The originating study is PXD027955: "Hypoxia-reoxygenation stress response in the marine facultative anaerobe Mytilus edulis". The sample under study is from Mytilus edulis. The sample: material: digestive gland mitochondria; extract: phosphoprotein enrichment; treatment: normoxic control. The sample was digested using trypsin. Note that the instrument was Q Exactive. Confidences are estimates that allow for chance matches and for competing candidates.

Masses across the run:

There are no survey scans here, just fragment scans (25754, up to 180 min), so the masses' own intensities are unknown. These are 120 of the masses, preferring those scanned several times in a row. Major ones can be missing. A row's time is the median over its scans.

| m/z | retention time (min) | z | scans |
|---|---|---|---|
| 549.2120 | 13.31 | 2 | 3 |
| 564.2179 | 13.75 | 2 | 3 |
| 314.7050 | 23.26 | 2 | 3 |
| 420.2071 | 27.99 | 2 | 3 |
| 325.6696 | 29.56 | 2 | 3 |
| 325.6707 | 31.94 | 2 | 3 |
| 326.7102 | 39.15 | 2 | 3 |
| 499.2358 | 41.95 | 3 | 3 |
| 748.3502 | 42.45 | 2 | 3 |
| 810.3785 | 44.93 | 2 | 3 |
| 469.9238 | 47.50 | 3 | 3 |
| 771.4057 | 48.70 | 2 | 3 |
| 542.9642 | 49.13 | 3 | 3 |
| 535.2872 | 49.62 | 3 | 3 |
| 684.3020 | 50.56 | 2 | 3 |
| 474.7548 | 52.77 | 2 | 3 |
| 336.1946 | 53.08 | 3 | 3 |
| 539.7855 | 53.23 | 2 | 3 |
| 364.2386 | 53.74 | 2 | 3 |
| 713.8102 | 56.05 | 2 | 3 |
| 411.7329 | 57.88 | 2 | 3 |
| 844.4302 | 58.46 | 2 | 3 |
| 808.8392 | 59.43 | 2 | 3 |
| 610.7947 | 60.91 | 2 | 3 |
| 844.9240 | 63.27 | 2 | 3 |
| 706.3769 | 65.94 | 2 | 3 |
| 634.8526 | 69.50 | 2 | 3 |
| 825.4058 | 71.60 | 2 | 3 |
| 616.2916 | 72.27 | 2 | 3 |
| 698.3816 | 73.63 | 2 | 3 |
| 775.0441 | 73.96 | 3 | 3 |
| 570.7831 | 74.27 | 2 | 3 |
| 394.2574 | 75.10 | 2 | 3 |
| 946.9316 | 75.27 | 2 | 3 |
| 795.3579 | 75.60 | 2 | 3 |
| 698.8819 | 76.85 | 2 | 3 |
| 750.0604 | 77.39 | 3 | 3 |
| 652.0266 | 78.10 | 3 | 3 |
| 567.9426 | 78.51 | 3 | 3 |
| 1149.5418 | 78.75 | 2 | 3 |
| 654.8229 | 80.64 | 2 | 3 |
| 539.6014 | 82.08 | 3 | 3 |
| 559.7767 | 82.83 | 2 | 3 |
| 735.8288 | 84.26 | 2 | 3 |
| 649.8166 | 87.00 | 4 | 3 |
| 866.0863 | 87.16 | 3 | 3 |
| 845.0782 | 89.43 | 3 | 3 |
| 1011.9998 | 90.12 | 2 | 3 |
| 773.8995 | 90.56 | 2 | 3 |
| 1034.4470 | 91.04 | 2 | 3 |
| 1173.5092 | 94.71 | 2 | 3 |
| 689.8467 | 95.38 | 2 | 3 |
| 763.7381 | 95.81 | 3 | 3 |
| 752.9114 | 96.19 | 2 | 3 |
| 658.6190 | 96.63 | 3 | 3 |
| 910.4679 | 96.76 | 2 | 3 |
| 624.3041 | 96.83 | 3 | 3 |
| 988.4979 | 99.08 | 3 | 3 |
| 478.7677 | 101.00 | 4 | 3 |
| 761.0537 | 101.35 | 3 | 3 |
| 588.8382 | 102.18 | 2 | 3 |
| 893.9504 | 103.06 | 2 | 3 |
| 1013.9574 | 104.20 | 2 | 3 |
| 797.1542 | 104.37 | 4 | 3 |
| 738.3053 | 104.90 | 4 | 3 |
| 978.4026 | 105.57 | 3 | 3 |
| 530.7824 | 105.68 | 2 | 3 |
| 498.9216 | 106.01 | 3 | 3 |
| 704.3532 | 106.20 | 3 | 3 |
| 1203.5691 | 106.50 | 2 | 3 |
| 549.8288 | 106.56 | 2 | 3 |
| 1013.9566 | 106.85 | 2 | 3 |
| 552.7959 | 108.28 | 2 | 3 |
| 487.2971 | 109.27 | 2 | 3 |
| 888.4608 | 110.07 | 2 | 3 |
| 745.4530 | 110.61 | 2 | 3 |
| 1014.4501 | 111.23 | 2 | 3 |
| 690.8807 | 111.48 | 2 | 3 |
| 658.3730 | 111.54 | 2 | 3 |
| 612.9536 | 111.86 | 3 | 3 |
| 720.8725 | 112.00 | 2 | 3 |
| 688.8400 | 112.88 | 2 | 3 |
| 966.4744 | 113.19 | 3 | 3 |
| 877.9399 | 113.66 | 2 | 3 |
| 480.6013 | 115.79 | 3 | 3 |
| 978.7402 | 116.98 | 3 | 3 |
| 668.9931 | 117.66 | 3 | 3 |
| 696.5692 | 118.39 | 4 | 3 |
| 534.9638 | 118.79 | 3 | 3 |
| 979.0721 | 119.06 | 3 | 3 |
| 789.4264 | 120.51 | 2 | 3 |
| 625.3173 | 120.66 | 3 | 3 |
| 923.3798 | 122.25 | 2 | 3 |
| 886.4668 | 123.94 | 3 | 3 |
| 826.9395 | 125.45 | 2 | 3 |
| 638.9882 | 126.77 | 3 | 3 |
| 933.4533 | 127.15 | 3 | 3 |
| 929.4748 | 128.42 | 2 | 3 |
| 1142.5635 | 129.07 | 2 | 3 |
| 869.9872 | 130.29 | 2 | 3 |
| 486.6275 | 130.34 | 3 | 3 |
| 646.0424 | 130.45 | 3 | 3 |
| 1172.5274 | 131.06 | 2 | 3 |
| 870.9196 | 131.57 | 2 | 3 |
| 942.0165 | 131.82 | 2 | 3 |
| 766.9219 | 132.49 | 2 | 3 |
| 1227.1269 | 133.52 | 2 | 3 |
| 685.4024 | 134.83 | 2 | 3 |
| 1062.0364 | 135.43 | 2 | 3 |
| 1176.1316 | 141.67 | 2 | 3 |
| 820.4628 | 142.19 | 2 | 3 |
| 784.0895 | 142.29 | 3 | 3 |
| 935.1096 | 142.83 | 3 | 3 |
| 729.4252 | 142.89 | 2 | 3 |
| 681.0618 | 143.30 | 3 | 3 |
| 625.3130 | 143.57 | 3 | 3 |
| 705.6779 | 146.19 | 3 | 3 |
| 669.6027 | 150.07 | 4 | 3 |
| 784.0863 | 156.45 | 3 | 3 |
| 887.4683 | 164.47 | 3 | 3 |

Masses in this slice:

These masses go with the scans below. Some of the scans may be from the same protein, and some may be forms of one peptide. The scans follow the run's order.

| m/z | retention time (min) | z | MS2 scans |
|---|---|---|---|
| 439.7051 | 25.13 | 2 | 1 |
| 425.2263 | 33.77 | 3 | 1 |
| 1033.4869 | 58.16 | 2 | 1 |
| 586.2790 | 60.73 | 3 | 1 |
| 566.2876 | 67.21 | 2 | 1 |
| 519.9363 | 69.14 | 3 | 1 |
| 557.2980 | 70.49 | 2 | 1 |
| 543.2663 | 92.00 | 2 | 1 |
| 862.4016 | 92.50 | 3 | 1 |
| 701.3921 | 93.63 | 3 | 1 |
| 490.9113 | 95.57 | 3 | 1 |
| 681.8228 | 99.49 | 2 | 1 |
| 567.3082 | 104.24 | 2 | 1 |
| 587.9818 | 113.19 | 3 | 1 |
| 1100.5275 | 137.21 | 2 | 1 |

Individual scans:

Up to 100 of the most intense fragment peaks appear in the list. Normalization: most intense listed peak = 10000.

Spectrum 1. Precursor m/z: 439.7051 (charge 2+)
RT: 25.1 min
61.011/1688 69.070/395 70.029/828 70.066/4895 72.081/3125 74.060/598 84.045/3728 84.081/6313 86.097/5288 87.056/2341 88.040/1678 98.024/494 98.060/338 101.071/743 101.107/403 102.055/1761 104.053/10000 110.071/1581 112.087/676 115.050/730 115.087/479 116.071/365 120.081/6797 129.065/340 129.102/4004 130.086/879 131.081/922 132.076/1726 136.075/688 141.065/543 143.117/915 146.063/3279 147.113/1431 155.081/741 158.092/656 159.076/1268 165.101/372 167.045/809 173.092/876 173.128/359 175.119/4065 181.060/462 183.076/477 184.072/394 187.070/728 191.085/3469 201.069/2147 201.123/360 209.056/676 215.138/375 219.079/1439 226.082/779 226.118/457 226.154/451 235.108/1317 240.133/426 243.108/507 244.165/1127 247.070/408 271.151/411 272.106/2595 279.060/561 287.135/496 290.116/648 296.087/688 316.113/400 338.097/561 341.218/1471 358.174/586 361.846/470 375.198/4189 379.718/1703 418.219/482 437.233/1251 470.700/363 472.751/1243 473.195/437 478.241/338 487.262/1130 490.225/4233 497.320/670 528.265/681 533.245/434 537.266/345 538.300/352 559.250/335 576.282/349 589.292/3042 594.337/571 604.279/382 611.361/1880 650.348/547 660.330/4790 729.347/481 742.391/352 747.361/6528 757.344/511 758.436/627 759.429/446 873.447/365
Fragment assignments: {"72.081": "V immonium", "84.045": "E-H2O immonium", "88.040": "D immonium", "102.055": "E immonium", "104.053": "M immonium", "112.087": "R-NH3 immonium", "158.092": "y1-NH3+", "175.119": "y1+", "191.085": "a2+", "201.069": "b2-H2O+", "219.079": "b2+", "272.106": "b3-H2O+", "287.135": "y2-NH3+", "290.116": "b3+", "316.113": "internal-DAE", "358.174": "y3-NH3+", "375.198": "y3+", "473.195": "y4-NH3+", "490.225": "y4+", "589.292": "y5+", "660.330": "y6+", "729.347": "y7-H2O+", "747.361": "y7+"}
Putative peptide: MSAVDAER
Match confidence: secure
Source protein: Enoyl-CoA hydratase, mitochondrial (MEDL_1856, A0A8S3PU57)

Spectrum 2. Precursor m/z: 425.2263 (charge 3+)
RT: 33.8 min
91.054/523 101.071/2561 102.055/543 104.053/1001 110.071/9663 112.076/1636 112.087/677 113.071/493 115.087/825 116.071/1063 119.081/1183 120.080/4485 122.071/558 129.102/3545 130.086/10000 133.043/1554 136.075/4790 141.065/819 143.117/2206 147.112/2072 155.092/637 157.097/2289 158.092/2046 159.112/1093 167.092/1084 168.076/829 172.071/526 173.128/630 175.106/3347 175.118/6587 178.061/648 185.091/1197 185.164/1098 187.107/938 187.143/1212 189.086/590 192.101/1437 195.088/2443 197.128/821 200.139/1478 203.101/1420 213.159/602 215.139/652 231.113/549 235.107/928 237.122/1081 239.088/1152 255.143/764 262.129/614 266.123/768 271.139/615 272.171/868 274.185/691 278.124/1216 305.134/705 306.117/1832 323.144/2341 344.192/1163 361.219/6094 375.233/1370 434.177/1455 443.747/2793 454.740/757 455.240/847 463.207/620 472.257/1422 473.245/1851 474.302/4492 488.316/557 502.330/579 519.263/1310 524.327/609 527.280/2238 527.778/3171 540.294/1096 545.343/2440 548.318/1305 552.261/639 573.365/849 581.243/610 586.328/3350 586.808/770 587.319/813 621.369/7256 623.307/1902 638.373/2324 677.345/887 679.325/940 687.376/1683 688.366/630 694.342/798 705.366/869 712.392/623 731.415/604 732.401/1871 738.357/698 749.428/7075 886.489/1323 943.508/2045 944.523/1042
Fragment assignments: {"101.071": "Q immonium", "110.071": "H immonium", "112.087": "R-NH3 immonium", "120.080": "F immonium", "158.092": "y1-NH3+", "159.112": "internal-SV-CO", "167.092": "internal-GH-CO", "175.106": "a2+", "175.118": "y1+", "185.091": "b2-H2O+", "187.107": "internal-SV", "195.088": "internal-GH", "203.101": "b2+", "266.123": "internal-HQ", "274.185": "y2+", "323.144": "internal-QGH", "344.192": "y3-NH3+", "361.219": "y3+", "443.747": "y7++", "472.257": "y8++", "474.302": "y4+", "527.280": "y9-H2O++", "527.778": "y9-NH3++", "586.808": "y10++", "621.369": "y5+", "731.415": "y6-H2O+", "732.401": "y6-NH3+", "749.428": "y6+", "886.489": "y7+", "943.508": "y8+"}
Putative peptide: TTQGHQFISVR
Match confidence: secure
Source protein: GPAT3_4 (MEDL_2351, A0A8S3PYT2)

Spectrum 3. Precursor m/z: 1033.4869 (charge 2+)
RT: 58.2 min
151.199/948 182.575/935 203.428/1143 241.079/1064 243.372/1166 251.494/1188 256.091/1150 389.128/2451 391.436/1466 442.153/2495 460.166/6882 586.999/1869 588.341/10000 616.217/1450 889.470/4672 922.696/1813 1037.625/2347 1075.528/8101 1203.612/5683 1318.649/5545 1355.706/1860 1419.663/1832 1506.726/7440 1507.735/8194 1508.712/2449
Fragment assignments: {"256.091": "b3-H2O+", "389.128": "b4+", "442.153": "b5-H2O+", "460.166": "b5+", "588.341": "y5+", "889.470": "y8+", "1075.528": "y10+", "1203.612": "y11+", "1318.649": "y12+", "1506.726": "y14+", "1507.735": "y14+ isotope"}
Putative peptide: DSADAVSTDKGESVDAQELK isolated at M+1
Match confidence: probable
Source protein: Coiled-coil domain-containing protein 151-like (MEDL_2942, A0A8S3PXI5)

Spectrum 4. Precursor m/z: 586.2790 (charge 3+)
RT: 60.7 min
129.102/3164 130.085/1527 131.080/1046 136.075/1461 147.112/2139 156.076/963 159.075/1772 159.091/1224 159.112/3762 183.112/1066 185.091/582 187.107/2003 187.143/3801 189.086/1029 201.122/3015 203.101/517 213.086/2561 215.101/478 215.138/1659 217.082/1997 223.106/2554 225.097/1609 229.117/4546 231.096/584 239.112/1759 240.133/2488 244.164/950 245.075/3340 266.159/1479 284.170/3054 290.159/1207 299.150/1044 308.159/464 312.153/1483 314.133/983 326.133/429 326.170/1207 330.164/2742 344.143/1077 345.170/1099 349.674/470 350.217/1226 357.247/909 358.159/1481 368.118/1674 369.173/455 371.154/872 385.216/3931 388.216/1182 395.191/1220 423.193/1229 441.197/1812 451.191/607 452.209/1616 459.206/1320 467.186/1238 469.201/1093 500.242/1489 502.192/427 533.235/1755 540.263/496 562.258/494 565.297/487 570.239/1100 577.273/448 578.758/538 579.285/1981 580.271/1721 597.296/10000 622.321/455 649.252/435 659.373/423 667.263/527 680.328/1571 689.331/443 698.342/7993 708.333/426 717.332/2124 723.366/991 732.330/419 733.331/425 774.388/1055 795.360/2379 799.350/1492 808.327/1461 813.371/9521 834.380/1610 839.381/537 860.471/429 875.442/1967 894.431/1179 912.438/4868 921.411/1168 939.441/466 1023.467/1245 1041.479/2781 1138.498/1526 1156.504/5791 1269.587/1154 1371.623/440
Fragment assignments: {"129.102": "y1-H2O+", "130.085": "y1-NH3+", "131.080": "a2+", "147.112": "y1+", "159.075": "b2+", "159.112": "internal-SV-CO", "185.091": "internal-PD-CO", "187.107": "internal-SV", "187.143": "internal-TL-CO", "189.086": "internal-DT-CO", "201.122": "internal-VE-CO", "203.101": "internal-ET-CO", "213.086": "internal-PD", "215.101": "internal-VD", "215.138": "internal-TL", "217.082": "internal-DT", "229.117": "internal-VE", "231.096": "internal-ET", "239.112": "internal-TH", "240.133": "b3-H2O+", "245.075": "internal-DE", "266.159": "y2-H2O+", "284.170": "y2+", "299.150": "y5++", "312.153": "internal-VET-H2O", "314.133": "internal-DTP", "326.133": "internal-DEV-H2O", "330.164": "internal-VET", "344.143": "internal-DEV", "349.674": "y6++", "358.159": "internal-LDE", "369.173": "b4-H2O+", "385.216": "y3+", "451.191": "internal-PDTH", "459.206": "internal-ETLD", "500.242": "y4+", "570.239": "y10-NH3++", "578.758": "y10++", "579.285": "y5-H2O+", "580.271": "parent-H2O+++", "597.296": "y5+", "680.328": "y6-H2O+", "698.342": "y6+", "795.360": "y7-H2O+", "813.371": "y7+", "834.380": "y15-H2O++", "894.431": "y8-H2O+", "912.438": "y8+", "1023.467": "y9-H2O+", "1041.479": "y9+", "1138.498": "y10-H2O+", "1156.504": "y10+", "1269.587": "y11+"}
Putative peptide: ASVETLDEVDTPDTHK
Match confidence: secure
Source protein: Actin-modulator (MEDL_13894, A0A8S3R204)

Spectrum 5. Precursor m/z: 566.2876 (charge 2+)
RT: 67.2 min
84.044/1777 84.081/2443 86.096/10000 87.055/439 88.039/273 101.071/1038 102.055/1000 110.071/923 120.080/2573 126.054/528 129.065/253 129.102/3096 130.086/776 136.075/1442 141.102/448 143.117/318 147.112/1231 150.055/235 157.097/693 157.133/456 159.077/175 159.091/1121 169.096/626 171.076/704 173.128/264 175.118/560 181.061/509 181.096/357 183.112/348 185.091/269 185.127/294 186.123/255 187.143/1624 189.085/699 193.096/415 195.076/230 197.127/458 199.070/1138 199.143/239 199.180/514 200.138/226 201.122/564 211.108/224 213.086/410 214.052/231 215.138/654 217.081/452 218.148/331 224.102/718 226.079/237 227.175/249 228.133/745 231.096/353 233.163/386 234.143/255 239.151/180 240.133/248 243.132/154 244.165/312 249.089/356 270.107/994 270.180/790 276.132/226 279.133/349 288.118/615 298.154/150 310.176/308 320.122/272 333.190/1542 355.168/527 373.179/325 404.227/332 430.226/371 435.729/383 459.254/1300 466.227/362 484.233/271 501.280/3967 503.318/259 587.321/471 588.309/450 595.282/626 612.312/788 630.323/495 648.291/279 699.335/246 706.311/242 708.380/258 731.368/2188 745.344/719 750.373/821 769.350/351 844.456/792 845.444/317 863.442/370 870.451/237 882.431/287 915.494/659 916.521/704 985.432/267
Fragment assignments: {"84.044": "E-H2O immonium", "84.081": "K-NH3 immonium", "86.096": "L/I immonium", "102.055": "a1+", "129.102": "y1-H2O+", "130.086": "y1-NH3+", "147.112": "y1+", "159.091": "W immonium", "189.085": "a2+", "199.070": "b2-H2O+", "217.081": "b2+", "270.107": "b3-H2O+", "288.118": "b3+", "333.190": "y2+", "404.227": "y3+", "484.233": "b5-H2O+", "501.280": "y4+", "612.312": "y5-H2O+", "630.323": "y5+", "731.368": "y6+", "844.456": "y7+", "915.494": "y8+"}
Putative peptide: ESALTEPAWK
Match confidence: secure
Source protein: Actin-modulator (MEDL_13894, A0A8S3R204)

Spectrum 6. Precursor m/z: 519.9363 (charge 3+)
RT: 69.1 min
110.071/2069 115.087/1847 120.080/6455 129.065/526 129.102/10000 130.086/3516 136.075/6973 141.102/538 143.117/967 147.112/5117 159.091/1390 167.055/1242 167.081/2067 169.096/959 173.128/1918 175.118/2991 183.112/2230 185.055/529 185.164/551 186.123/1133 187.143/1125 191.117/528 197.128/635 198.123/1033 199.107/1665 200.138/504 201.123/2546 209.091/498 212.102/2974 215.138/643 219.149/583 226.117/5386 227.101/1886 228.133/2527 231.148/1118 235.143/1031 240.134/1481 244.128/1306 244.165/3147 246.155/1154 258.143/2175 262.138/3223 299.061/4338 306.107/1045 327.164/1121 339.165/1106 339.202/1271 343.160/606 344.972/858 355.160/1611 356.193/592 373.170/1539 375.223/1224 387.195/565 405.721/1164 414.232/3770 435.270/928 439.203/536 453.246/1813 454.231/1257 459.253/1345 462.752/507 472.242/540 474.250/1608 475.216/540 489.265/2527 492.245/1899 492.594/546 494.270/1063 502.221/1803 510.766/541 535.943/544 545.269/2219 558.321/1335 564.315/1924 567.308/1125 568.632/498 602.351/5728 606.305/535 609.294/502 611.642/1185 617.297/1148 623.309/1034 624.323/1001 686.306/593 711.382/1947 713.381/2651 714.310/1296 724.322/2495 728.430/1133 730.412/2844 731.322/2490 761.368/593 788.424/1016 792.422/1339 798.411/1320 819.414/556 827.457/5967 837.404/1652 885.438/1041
Fragment assignments: {"120.080": "F immonium", "129.102": "y1-H2O+", "130.086": "y1-NH3+", "147.112": "y1+", "240.134": "b2-H2O+", "244.128": "y2-H2O+", "258.143": "b2+", "262.138": "y2+", "339.202": "internal-PQI", "343.160": "internal-NID", "355.160": "b3-H2O+", "356.193": "internal-QIN", "373.170": "b3+", "375.223": "y3+", "405.721": "y7-NH3++", "414.232": "y7++", "453.246": "internal-NPQI", "472.242": "y4-NH3+", "489.265": "y4+", "502.221": "b4-H2O+", "602.351": "y5+", "617.297": "b5+", "713.381": "y6-NH3+", "714.310": "b6-NH3+", "730.412": "y6+", "827.457": "y7+"}
Putative peptide: KEDFPNPQINIDK
Match confidence: secure
Source protein: TPM domain-containing protein (MEDL_50856, A0A8S3U3J2)

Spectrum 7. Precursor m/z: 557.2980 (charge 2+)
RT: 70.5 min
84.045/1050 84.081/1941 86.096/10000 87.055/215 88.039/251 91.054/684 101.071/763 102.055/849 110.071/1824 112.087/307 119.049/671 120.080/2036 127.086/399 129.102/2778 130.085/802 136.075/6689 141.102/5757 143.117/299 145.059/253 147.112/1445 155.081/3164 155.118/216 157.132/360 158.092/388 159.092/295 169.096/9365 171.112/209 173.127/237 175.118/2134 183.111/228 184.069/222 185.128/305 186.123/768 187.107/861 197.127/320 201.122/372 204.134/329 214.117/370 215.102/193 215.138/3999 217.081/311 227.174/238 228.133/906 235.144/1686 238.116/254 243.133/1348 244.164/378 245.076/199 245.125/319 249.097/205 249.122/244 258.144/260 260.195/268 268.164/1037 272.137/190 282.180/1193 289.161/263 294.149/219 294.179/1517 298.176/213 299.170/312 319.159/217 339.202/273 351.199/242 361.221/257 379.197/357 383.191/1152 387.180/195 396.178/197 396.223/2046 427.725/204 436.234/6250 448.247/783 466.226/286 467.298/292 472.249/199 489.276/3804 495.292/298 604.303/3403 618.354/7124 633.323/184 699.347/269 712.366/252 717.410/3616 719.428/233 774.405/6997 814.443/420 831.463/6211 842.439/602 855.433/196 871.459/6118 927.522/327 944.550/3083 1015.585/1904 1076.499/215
Fragment assignments: {"84.045": "E-H2O immonium", "86.096": "L/I immonium", "87.055": "N immonium", "88.039": "D immonium", "102.055": "E immonium", "112.087": "R-NH3 immonium", "158.092": "y1-NH3+", "175.118": "y1+", "215.138": "a2+", "243.133": "b2+", "268.164": "internal-PGL", "272.137": "y2-NH3+", "289.161": "y2+", "379.197": "b4-H2O+", "383.191": "internal-PGLD", "427.725": "y8-NH3++", "436.234": "y8++", "472.249": "y4-NH3+", "489.276": "y4+", "604.303": "y5+", "774.405": "y7+", "871.459": "y8+"}
Putative peptide: LEPGLDSLNR
Match confidence: secure
Source protein: SLC29A1_2_3 (MEDL_45621, A0A8S3THK0)

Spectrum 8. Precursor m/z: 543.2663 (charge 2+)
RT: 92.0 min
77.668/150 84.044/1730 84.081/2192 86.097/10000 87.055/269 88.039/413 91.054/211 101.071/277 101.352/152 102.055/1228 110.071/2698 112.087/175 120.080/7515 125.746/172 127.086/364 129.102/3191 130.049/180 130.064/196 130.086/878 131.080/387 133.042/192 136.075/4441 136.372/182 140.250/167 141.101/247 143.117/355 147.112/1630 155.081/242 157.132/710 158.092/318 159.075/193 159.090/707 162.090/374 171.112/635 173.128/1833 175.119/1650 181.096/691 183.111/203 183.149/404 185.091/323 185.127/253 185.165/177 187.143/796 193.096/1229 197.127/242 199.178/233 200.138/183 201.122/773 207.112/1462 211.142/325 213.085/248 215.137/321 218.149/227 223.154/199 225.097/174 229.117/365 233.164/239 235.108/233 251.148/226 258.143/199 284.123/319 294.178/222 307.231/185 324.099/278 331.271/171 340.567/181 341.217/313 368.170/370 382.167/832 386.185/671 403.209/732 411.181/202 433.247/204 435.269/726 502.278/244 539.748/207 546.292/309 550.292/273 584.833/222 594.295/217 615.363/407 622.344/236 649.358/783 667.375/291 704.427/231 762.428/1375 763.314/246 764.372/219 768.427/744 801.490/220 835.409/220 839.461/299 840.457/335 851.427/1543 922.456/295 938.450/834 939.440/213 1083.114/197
Fragment assignments: {"86.097": "L/I immonium", "112.087": "R-NH3 immonium", "120.080": "F immonium", "133.042": "C(cam) immonium", "136.075": "Y immonium", "158.092": "y1-NH3+", "175.119": "y1+", "324.099": "b2+", "386.185": "y3-NH3+", "403.209": "y3+", "502.278": "y4+", "615.363": "y5+", "762.428": "y6+", "922.456": "y7+"}
Putative peptide: YC[Carbamidomethyl]FLVPMR
Match confidence: secure
Source protein: GPAT3_4 (MEDL_2351, A0A8S3PYT2)

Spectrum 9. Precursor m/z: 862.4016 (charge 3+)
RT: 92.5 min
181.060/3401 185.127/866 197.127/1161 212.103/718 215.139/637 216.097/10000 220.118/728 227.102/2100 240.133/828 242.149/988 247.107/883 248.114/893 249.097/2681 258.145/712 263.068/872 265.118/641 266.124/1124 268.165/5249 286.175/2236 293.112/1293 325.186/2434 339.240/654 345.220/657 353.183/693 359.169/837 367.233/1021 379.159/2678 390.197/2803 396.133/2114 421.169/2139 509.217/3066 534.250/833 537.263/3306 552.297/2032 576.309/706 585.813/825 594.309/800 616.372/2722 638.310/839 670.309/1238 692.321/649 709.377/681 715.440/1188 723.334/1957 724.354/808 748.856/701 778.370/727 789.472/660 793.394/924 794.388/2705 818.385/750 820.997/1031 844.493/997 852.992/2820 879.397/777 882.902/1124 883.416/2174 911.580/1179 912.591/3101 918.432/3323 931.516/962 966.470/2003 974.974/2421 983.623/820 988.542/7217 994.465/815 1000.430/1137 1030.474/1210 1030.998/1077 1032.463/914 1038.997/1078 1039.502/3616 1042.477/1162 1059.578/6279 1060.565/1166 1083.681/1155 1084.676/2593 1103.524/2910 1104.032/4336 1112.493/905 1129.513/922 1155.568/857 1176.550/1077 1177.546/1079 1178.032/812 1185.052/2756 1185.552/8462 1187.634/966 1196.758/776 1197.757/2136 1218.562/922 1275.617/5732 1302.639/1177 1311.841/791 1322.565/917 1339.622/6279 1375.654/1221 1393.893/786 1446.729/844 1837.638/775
Fragment assignments: {"216.097": "b2+", "258.145": "y2-H2O+", "379.159": "b3+", "390.197": "y3+", "421.169": "internal-QYE", "537.263": "y4+", "723.334": "y5+", "794.388": "y6+", "818.385": "y13++", "882.902": "y14++", "918.432": "y15++", "966.470": "y16-NH3++", "974.974": "y16++", "994.465": "y8+", "1030.998": "y17-NH3++", "1039.502": "y17++", "1104.032": "y18++", "1176.550": "y19-H2O++", "1185.552": "y19++", "1375.654": "y11-H2O+"}
Putative peptide: SQYEQ[Deamidated]LAEQNRKDAEAWFNEK
Match confidence: favoured
Close rivals: SQYEQLAEQNRKDAEAWFNEK isolated at M+1 - outside chance
Source protein: Keratin, type I cytoskeletal 10 (KRT10, P13645, Homo sapiens) (or a close relative), a common contaminant

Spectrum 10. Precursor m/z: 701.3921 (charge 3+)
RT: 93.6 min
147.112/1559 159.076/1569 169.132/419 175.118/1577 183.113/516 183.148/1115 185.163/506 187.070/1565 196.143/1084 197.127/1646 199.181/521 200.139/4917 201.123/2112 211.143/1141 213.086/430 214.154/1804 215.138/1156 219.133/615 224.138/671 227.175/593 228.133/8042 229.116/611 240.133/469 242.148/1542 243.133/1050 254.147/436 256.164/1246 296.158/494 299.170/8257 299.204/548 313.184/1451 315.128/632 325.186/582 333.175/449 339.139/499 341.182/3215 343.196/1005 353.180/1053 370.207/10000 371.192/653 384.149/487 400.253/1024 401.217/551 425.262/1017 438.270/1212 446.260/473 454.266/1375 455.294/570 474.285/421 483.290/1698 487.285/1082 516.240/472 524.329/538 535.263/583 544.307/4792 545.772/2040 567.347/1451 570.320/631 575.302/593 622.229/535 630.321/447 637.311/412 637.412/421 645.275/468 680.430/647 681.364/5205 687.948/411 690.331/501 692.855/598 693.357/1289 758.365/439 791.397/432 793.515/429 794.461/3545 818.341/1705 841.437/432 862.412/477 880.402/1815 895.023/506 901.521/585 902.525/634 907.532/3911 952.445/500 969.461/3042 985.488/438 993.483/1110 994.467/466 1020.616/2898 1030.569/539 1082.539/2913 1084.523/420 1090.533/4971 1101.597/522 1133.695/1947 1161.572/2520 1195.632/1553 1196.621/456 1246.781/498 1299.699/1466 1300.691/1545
Fragment assignments: {"147.112": "y1+", "159.076": "a2+", "187.070": "b2+", "254.147": "internal-GPV", "315.128": "b3+", "339.139": "internal-HGSG", "341.182": "y7++", "384.149": "b4-H2O+", "400.253": "y4+", "454.266": "y9++", "487.285": "y5+", "544.307": "y6+", "567.347": "y11++", "680.430": "internal-PDKLLI", "681.364": "y7+", "687.948": "y13++", "907.532": "y9+", "952.445": "b9-NH3+", "969.461": "b9+", "1020.616": "y10+", "1082.539": "b10+", "1133.695": "y11+", "1195.632": "b11+", "1246.781": "y12+"}
Putative peptide: DAQSNPDKLLILIHGSGPVK
Match confidence: secure
Source protein: FAM172 family protein homolog CG10038,Cotranscriptional regulator FAM172A,Cotranscriptional regulator FAM172A homolog (MEDL_10307, A0A8S3QL95)

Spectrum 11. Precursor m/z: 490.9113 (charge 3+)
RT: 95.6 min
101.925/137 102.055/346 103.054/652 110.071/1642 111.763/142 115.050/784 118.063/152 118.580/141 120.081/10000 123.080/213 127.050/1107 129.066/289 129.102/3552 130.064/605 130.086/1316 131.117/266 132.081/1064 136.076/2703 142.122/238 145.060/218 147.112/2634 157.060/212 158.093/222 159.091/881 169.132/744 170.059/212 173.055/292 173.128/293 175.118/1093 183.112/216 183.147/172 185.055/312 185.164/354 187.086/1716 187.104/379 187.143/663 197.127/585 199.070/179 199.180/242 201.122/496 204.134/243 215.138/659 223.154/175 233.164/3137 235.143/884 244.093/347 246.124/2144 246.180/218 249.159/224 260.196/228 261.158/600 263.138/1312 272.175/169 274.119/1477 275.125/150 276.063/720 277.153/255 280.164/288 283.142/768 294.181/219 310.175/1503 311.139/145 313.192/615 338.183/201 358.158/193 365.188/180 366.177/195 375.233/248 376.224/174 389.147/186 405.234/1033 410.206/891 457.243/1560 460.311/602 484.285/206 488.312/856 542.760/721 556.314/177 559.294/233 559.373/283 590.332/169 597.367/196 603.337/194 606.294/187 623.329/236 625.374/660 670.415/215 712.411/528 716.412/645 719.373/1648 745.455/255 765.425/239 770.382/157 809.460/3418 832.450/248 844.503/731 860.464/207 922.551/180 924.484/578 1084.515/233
Fragment assignments: {"110.071": "H immonium", "158.093": "y1-NH3+", "159.091": "W immonium", "175.118": "y1+", "246.124": "a2+", "274.119": "b2+", "313.192": "y5++", "338.183": "internal-SHI", "375.233": "y3+", "389.147": "internal-IC[Carbamidomethyl]D", "405.234": "y7++", "488.312": "y4+", "542.760": "y9++", "625.374": "y5+", "712.411": "y6+", "809.460": "y7+", "924.484": "y8+", "1084.515": "y9+"}
Putative peptide: SWIC[Carbamidomethyl]DPSHILSR
Match confidence: secure
Source protein: TPM domain-containing protein (MEDL_50856, A0A8S3U3J2)

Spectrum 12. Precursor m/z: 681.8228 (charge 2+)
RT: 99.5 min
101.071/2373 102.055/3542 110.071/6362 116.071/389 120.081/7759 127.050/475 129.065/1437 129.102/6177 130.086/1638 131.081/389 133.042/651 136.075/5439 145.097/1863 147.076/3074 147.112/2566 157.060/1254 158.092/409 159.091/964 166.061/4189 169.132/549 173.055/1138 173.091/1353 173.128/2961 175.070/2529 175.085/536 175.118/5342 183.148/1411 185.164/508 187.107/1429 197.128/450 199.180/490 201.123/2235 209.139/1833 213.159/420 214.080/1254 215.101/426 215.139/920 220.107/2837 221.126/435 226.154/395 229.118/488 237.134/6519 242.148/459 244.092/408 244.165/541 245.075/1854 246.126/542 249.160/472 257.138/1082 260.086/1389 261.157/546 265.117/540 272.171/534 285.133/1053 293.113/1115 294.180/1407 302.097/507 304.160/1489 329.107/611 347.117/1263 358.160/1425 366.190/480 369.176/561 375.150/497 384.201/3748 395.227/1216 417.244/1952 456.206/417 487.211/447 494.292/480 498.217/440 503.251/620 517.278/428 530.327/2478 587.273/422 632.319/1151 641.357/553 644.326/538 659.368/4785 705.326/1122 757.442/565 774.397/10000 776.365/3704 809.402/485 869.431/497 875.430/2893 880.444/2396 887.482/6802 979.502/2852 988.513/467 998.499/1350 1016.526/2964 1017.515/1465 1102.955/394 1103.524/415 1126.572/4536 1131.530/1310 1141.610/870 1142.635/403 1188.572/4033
Fragment assignments: {"102.055": "E immonium", "147.076": "a2+", "157.060": "b2-H2O+", "158.092": "y1-NH3+", "175.070": "b2+", "175.118": "y1+", "214.080": "b3-H2O+", "260.086": "internal-SGD", "302.097": "internal-GDE", "304.160": "y2+", "329.107": "b4-H2O+", "347.117": "b4+", "358.160": "internal-DEL", "417.244": "y3+", "530.327": "y4+", "641.357": "y5-H2O+", "659.368": "y5+", "774.397": "y6+", "887.482": "y7+", "998.499": "y8-H2O+", "1016.526": "y8+", "1188.572": "y10+"}
Putative peptide: SSGDELDELIER
Match confidence: secure
Source protein: TPM domain-containing protein (MEDL_50856, A0A8S3U3J2)

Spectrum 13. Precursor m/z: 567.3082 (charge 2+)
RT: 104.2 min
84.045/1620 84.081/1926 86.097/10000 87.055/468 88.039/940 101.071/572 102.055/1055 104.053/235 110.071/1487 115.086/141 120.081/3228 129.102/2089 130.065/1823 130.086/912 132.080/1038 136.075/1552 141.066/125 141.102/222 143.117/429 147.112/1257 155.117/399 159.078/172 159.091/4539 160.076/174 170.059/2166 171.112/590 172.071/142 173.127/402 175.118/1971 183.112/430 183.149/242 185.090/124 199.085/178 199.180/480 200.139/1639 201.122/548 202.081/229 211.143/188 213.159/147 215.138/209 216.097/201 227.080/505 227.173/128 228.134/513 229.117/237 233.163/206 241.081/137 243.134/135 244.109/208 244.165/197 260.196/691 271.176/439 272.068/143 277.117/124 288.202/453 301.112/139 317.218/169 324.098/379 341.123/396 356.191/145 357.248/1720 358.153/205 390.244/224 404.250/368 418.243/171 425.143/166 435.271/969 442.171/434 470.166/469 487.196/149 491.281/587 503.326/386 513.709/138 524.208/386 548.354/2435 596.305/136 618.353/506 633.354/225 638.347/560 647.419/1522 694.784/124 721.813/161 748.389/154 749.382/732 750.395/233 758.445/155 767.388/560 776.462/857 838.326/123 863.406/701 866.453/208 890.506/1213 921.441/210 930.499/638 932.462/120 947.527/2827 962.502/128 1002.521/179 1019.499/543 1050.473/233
Fragment assignments: {"84.045": "E-H2O immonium", "86.097": "L/I immonium", "87.055": "N immonium", "102.055": "E immonium", "120.081": "F immonium", "159.091": "W immonium", "172.071": "internal-GN", "175.118": "y1+", "201.122": "internal-EV-CO", "213.159": "internal-VL", "229.117": "internal-EV", "244.109": "b2+", "271.176": "y2-NH3+", "288.202": "y2+", "301.112": "internal-GNE", "341.123": "b3-NH3+", "358.153": "b3+", "418.243": "y3-NH3+", "435.271": "y3+", "470.166": "b4-NH3+", "487.196": "b4+", "548.354": "y4+", "647.419": "y5+", "758.445": "y6-H2O+", "776.462": "y6+", "890.506": "y7+", "930.499": "y8-NH3+", "947.527": "y8+"}
Putative peptide: WGNEVLFLR
Match confidence: secure
Source protein: Methyltransferase FkbM domain-containing protein (MEDL_21065, A0A8S3RF50)
Another precursor seems to contribute: NIQAEEM[Oxidation]VEFSSGLK/3 at m/z 566.61, with y1+ 147.112, b2+ 228.134, y2+ 260.196, y3+ 317.218, b3+ 356.191, y4+ 404.250, y5+ 491.281, y6+ 638.347, y7+ 767.388

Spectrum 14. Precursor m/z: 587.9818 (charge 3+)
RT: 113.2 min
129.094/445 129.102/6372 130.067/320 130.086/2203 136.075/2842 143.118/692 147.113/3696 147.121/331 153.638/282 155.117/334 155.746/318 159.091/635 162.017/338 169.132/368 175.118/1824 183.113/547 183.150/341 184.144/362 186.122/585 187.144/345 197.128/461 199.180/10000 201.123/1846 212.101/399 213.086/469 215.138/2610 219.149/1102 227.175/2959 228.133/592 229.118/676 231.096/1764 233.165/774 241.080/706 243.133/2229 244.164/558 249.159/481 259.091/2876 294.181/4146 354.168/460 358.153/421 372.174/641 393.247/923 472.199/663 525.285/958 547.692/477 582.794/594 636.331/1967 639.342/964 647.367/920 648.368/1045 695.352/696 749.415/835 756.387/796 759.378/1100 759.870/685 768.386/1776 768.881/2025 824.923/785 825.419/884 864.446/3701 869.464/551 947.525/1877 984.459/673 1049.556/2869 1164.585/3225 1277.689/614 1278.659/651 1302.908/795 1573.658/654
Fragment assignments: {"129.102": "y1-H2O+", "130.086": "y1-NH3+", "147.113": "y1+", "186.122": "internal-GK", "197.128": "y3++", "199.180": "a2+", "201.123": "internal-LD-CO", "215.138": "internal-LE-CO", "227.175": "b2+", "228.133": "internal-LN", "229.118": "internal-LD", "231.096": "internal-EE-CO", "241.080": "internal-EE-H2O", "243.133": "internal-LE", "259.091": "internal-EE", "294.181": "y2+", "372.174": "internal-LEE", "393.247": "y3+", "472.199": "internal-DLNE", "525.285": "y9++", "582.794": "y10++", "636.331": "y5+", "639.342": "y11++", "695.352": "b6-H2O+", "749.415": "y6+", "759.378": "y13-H2O++", "759.870": "y13-NH3++", "768.386": "y13++", "768.881": "y13++ isotope", "824.923": "y14++", "825.419": "y14++ isotope", "864.446": "y7+", "1049.556": "y9+", "1164.585": "y10+", "1277.689": "y11+"}
Putative peptide: LLEELDGKDLNEVFK
Match confidence: secure
Source protein: Coiled-coil domain-containing protein 151-like (MEDL_2942, A0A8S3PXI5)

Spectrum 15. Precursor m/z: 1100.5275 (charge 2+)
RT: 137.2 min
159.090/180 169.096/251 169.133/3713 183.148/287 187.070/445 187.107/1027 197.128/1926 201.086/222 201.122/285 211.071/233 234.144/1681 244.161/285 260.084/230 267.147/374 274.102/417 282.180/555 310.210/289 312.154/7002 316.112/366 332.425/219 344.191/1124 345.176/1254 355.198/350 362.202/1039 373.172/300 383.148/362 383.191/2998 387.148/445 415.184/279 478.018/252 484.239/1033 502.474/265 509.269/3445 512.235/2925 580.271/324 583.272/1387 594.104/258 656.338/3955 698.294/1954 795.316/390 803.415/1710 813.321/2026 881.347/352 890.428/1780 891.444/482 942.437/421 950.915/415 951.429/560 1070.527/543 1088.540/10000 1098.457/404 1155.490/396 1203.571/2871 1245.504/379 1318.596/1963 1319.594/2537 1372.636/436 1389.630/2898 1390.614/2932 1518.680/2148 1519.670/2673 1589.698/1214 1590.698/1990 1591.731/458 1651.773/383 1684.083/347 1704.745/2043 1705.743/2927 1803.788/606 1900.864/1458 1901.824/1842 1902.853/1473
Fragment assignments: {"169.096": "b2-H2O+", "169.133": "internal-PV-CO", "187.070": "internal-DA", "187.107": "b2+", "197.128": "internal-PV", "201.086": "internal-AE", "201.122": "internal-SI", "234.144": "y2+", "282.180": "b3-H2O+", "310.210": "internal-IPV", "312.154": "internal-PVD", "316.112": "internal-DAE", "344.191": "y3-H2O+", "345.176": "y3-NH3+", "362.202": "y3+", "383.191": "internal-PVDA", "387.148": "internal-DAEA", "415.184": "internal-VDAE", "509.269": "y4+", "512.235": "internal-PVDAE", "580.271": "internal-PTSFF", "583.272": "internal-PVDAEA", "656.338": "y5+", "803.415": "y6+", "890.428": "y7+", "942.437": "y17-NH3++", "950.915": "y17++", "1070.527": "y9-H2O+", "1088.540": "y9+", "1203.571": "y10+", "1318.596": "y11+", "1319.594": "y11+ isotope", "1389.630": "y12+", "1518.680": "y13+", "1589.698": "y14+", "1590.698": "y14+ isotope", "1704.745": "y15+", "1705.743": "y15+ isotope", "1803.788": "y16+", "1900.864": "y17+"}
Putative peptide: VSIPVDAEADDPTSFFFQSK
Match confidence: secure
Source protein: FAM172 family protein homolog CG10038,Cotranscriptional regulator FAM172A,Cotranscriptional regulator FAM172A homolog (MEDL_10307, A0A8S3QL95)

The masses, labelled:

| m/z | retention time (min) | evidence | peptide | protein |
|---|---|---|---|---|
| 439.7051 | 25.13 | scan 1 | MSAVDAER | Enoyl-CoA hydratase, mitochondrial (A0A8S3PU57) |
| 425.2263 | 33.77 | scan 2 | TTQGHQFISVR | GPAT3_4 (A0A8S3PYT2) |
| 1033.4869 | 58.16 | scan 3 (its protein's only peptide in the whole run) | DSADAVSTDKGESVDAQELK isolated at M+1 | Coiled-coil domain-containing protein 151-like (A0A8S3PXI5) (rests on one peptide) |
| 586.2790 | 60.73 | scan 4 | ASVETLDEVDTPDTHK | Actin-modulator (A0A8S3R204) |
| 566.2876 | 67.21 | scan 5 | ESALTEPAWK | Actin-modulator (A0A8S3R204) |
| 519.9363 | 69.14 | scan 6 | KEDFPNPQINIDK | TPM domain-containing protein (A0A8S3U3J2) |
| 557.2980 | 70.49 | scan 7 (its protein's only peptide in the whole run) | LEPGLDSLNR | SLC29A1_2_3 (A0A8S3THK0) (rests on one peptide) |
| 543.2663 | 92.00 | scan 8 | YC[Carbamidomethyl]FLVPMR | GPAT3_4 (A0A8S3PYT2) |
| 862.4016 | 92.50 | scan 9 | SQYEQ[Deamidated]LAEQNRKDAEAWFNEK (uncertain) | KRT10 of Homo sapiens (or a close relative), a contaminant |
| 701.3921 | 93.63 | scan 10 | DAQSNPDKLLILIHGSGPVK | FAM172 family protein homolog CG10038,Cotranscriptional regulator FAM172A,Cotranscriptional regulator FAM172A homolog (A0A8S3QL95) |
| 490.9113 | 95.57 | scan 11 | SWIC[Carbamidomethyl]DPSHILSR | TPM domain-containing protein (A0A8S3U3J2) |
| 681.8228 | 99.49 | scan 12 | SSGDELDELIER | TPM domain-containing protein (A0A8S3U3J2) |
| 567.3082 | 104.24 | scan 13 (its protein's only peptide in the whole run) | WGNEVLFLR | Methyltransferase FkbM domain-containing protein (A0A8S3RF50) (rests on one peptide) |
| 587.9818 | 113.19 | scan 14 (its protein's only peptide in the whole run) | LLEELDGKDLNEVFK | Coiled-coil domain-containing protein 151-like (A0A8S3PXI5) (rests on one peptide) |
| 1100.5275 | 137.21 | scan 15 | VSIPVDAEADDPTSFFFQSK | FAM172 family protein homolog CG10038,Cotranscriptional regulator FAM172A,Cotranscriptional regulator FAM172A homolog (A0A8S3QL95) |

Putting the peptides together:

- Scans 2 and 8: 2 peptides of GPAT3_4 (MEDL_2351, A0A8S3PYT2). These scans cover residues 149-159 and 172-179 of its 448 residues.
- Scans 3 and 14: 2 peptides of Coiled-coil domain-containing protein 151-like (MEDL_2942, A0A8S3PXI5). These scans cover residues 130-149 and 343-357 of its 434 residues.
- Scans 4 and 5: 2 peptides of Actin-modulator (MEDL_13894, A0A8S3R204). These scans cover residues 31-40 and 235-250 of its 368 residues.
- Scans 6, 11 and 12: 3 peptides of TPM domain-containing protein (MEDL_50856, A0A8S3U3J2). These scans cover residues 40-52 and 60-83 of its 320 residues.
- Scans 10 and 15: 2 peptides of FAM172 family protein homolog CG10038,Cotranscriptional regulator FAM172A,Cotranscriptional regulator FAM172A homolog (MEDL_10307, A0A8S3QL95). These scans cover residues 88-127 of its 418 residues.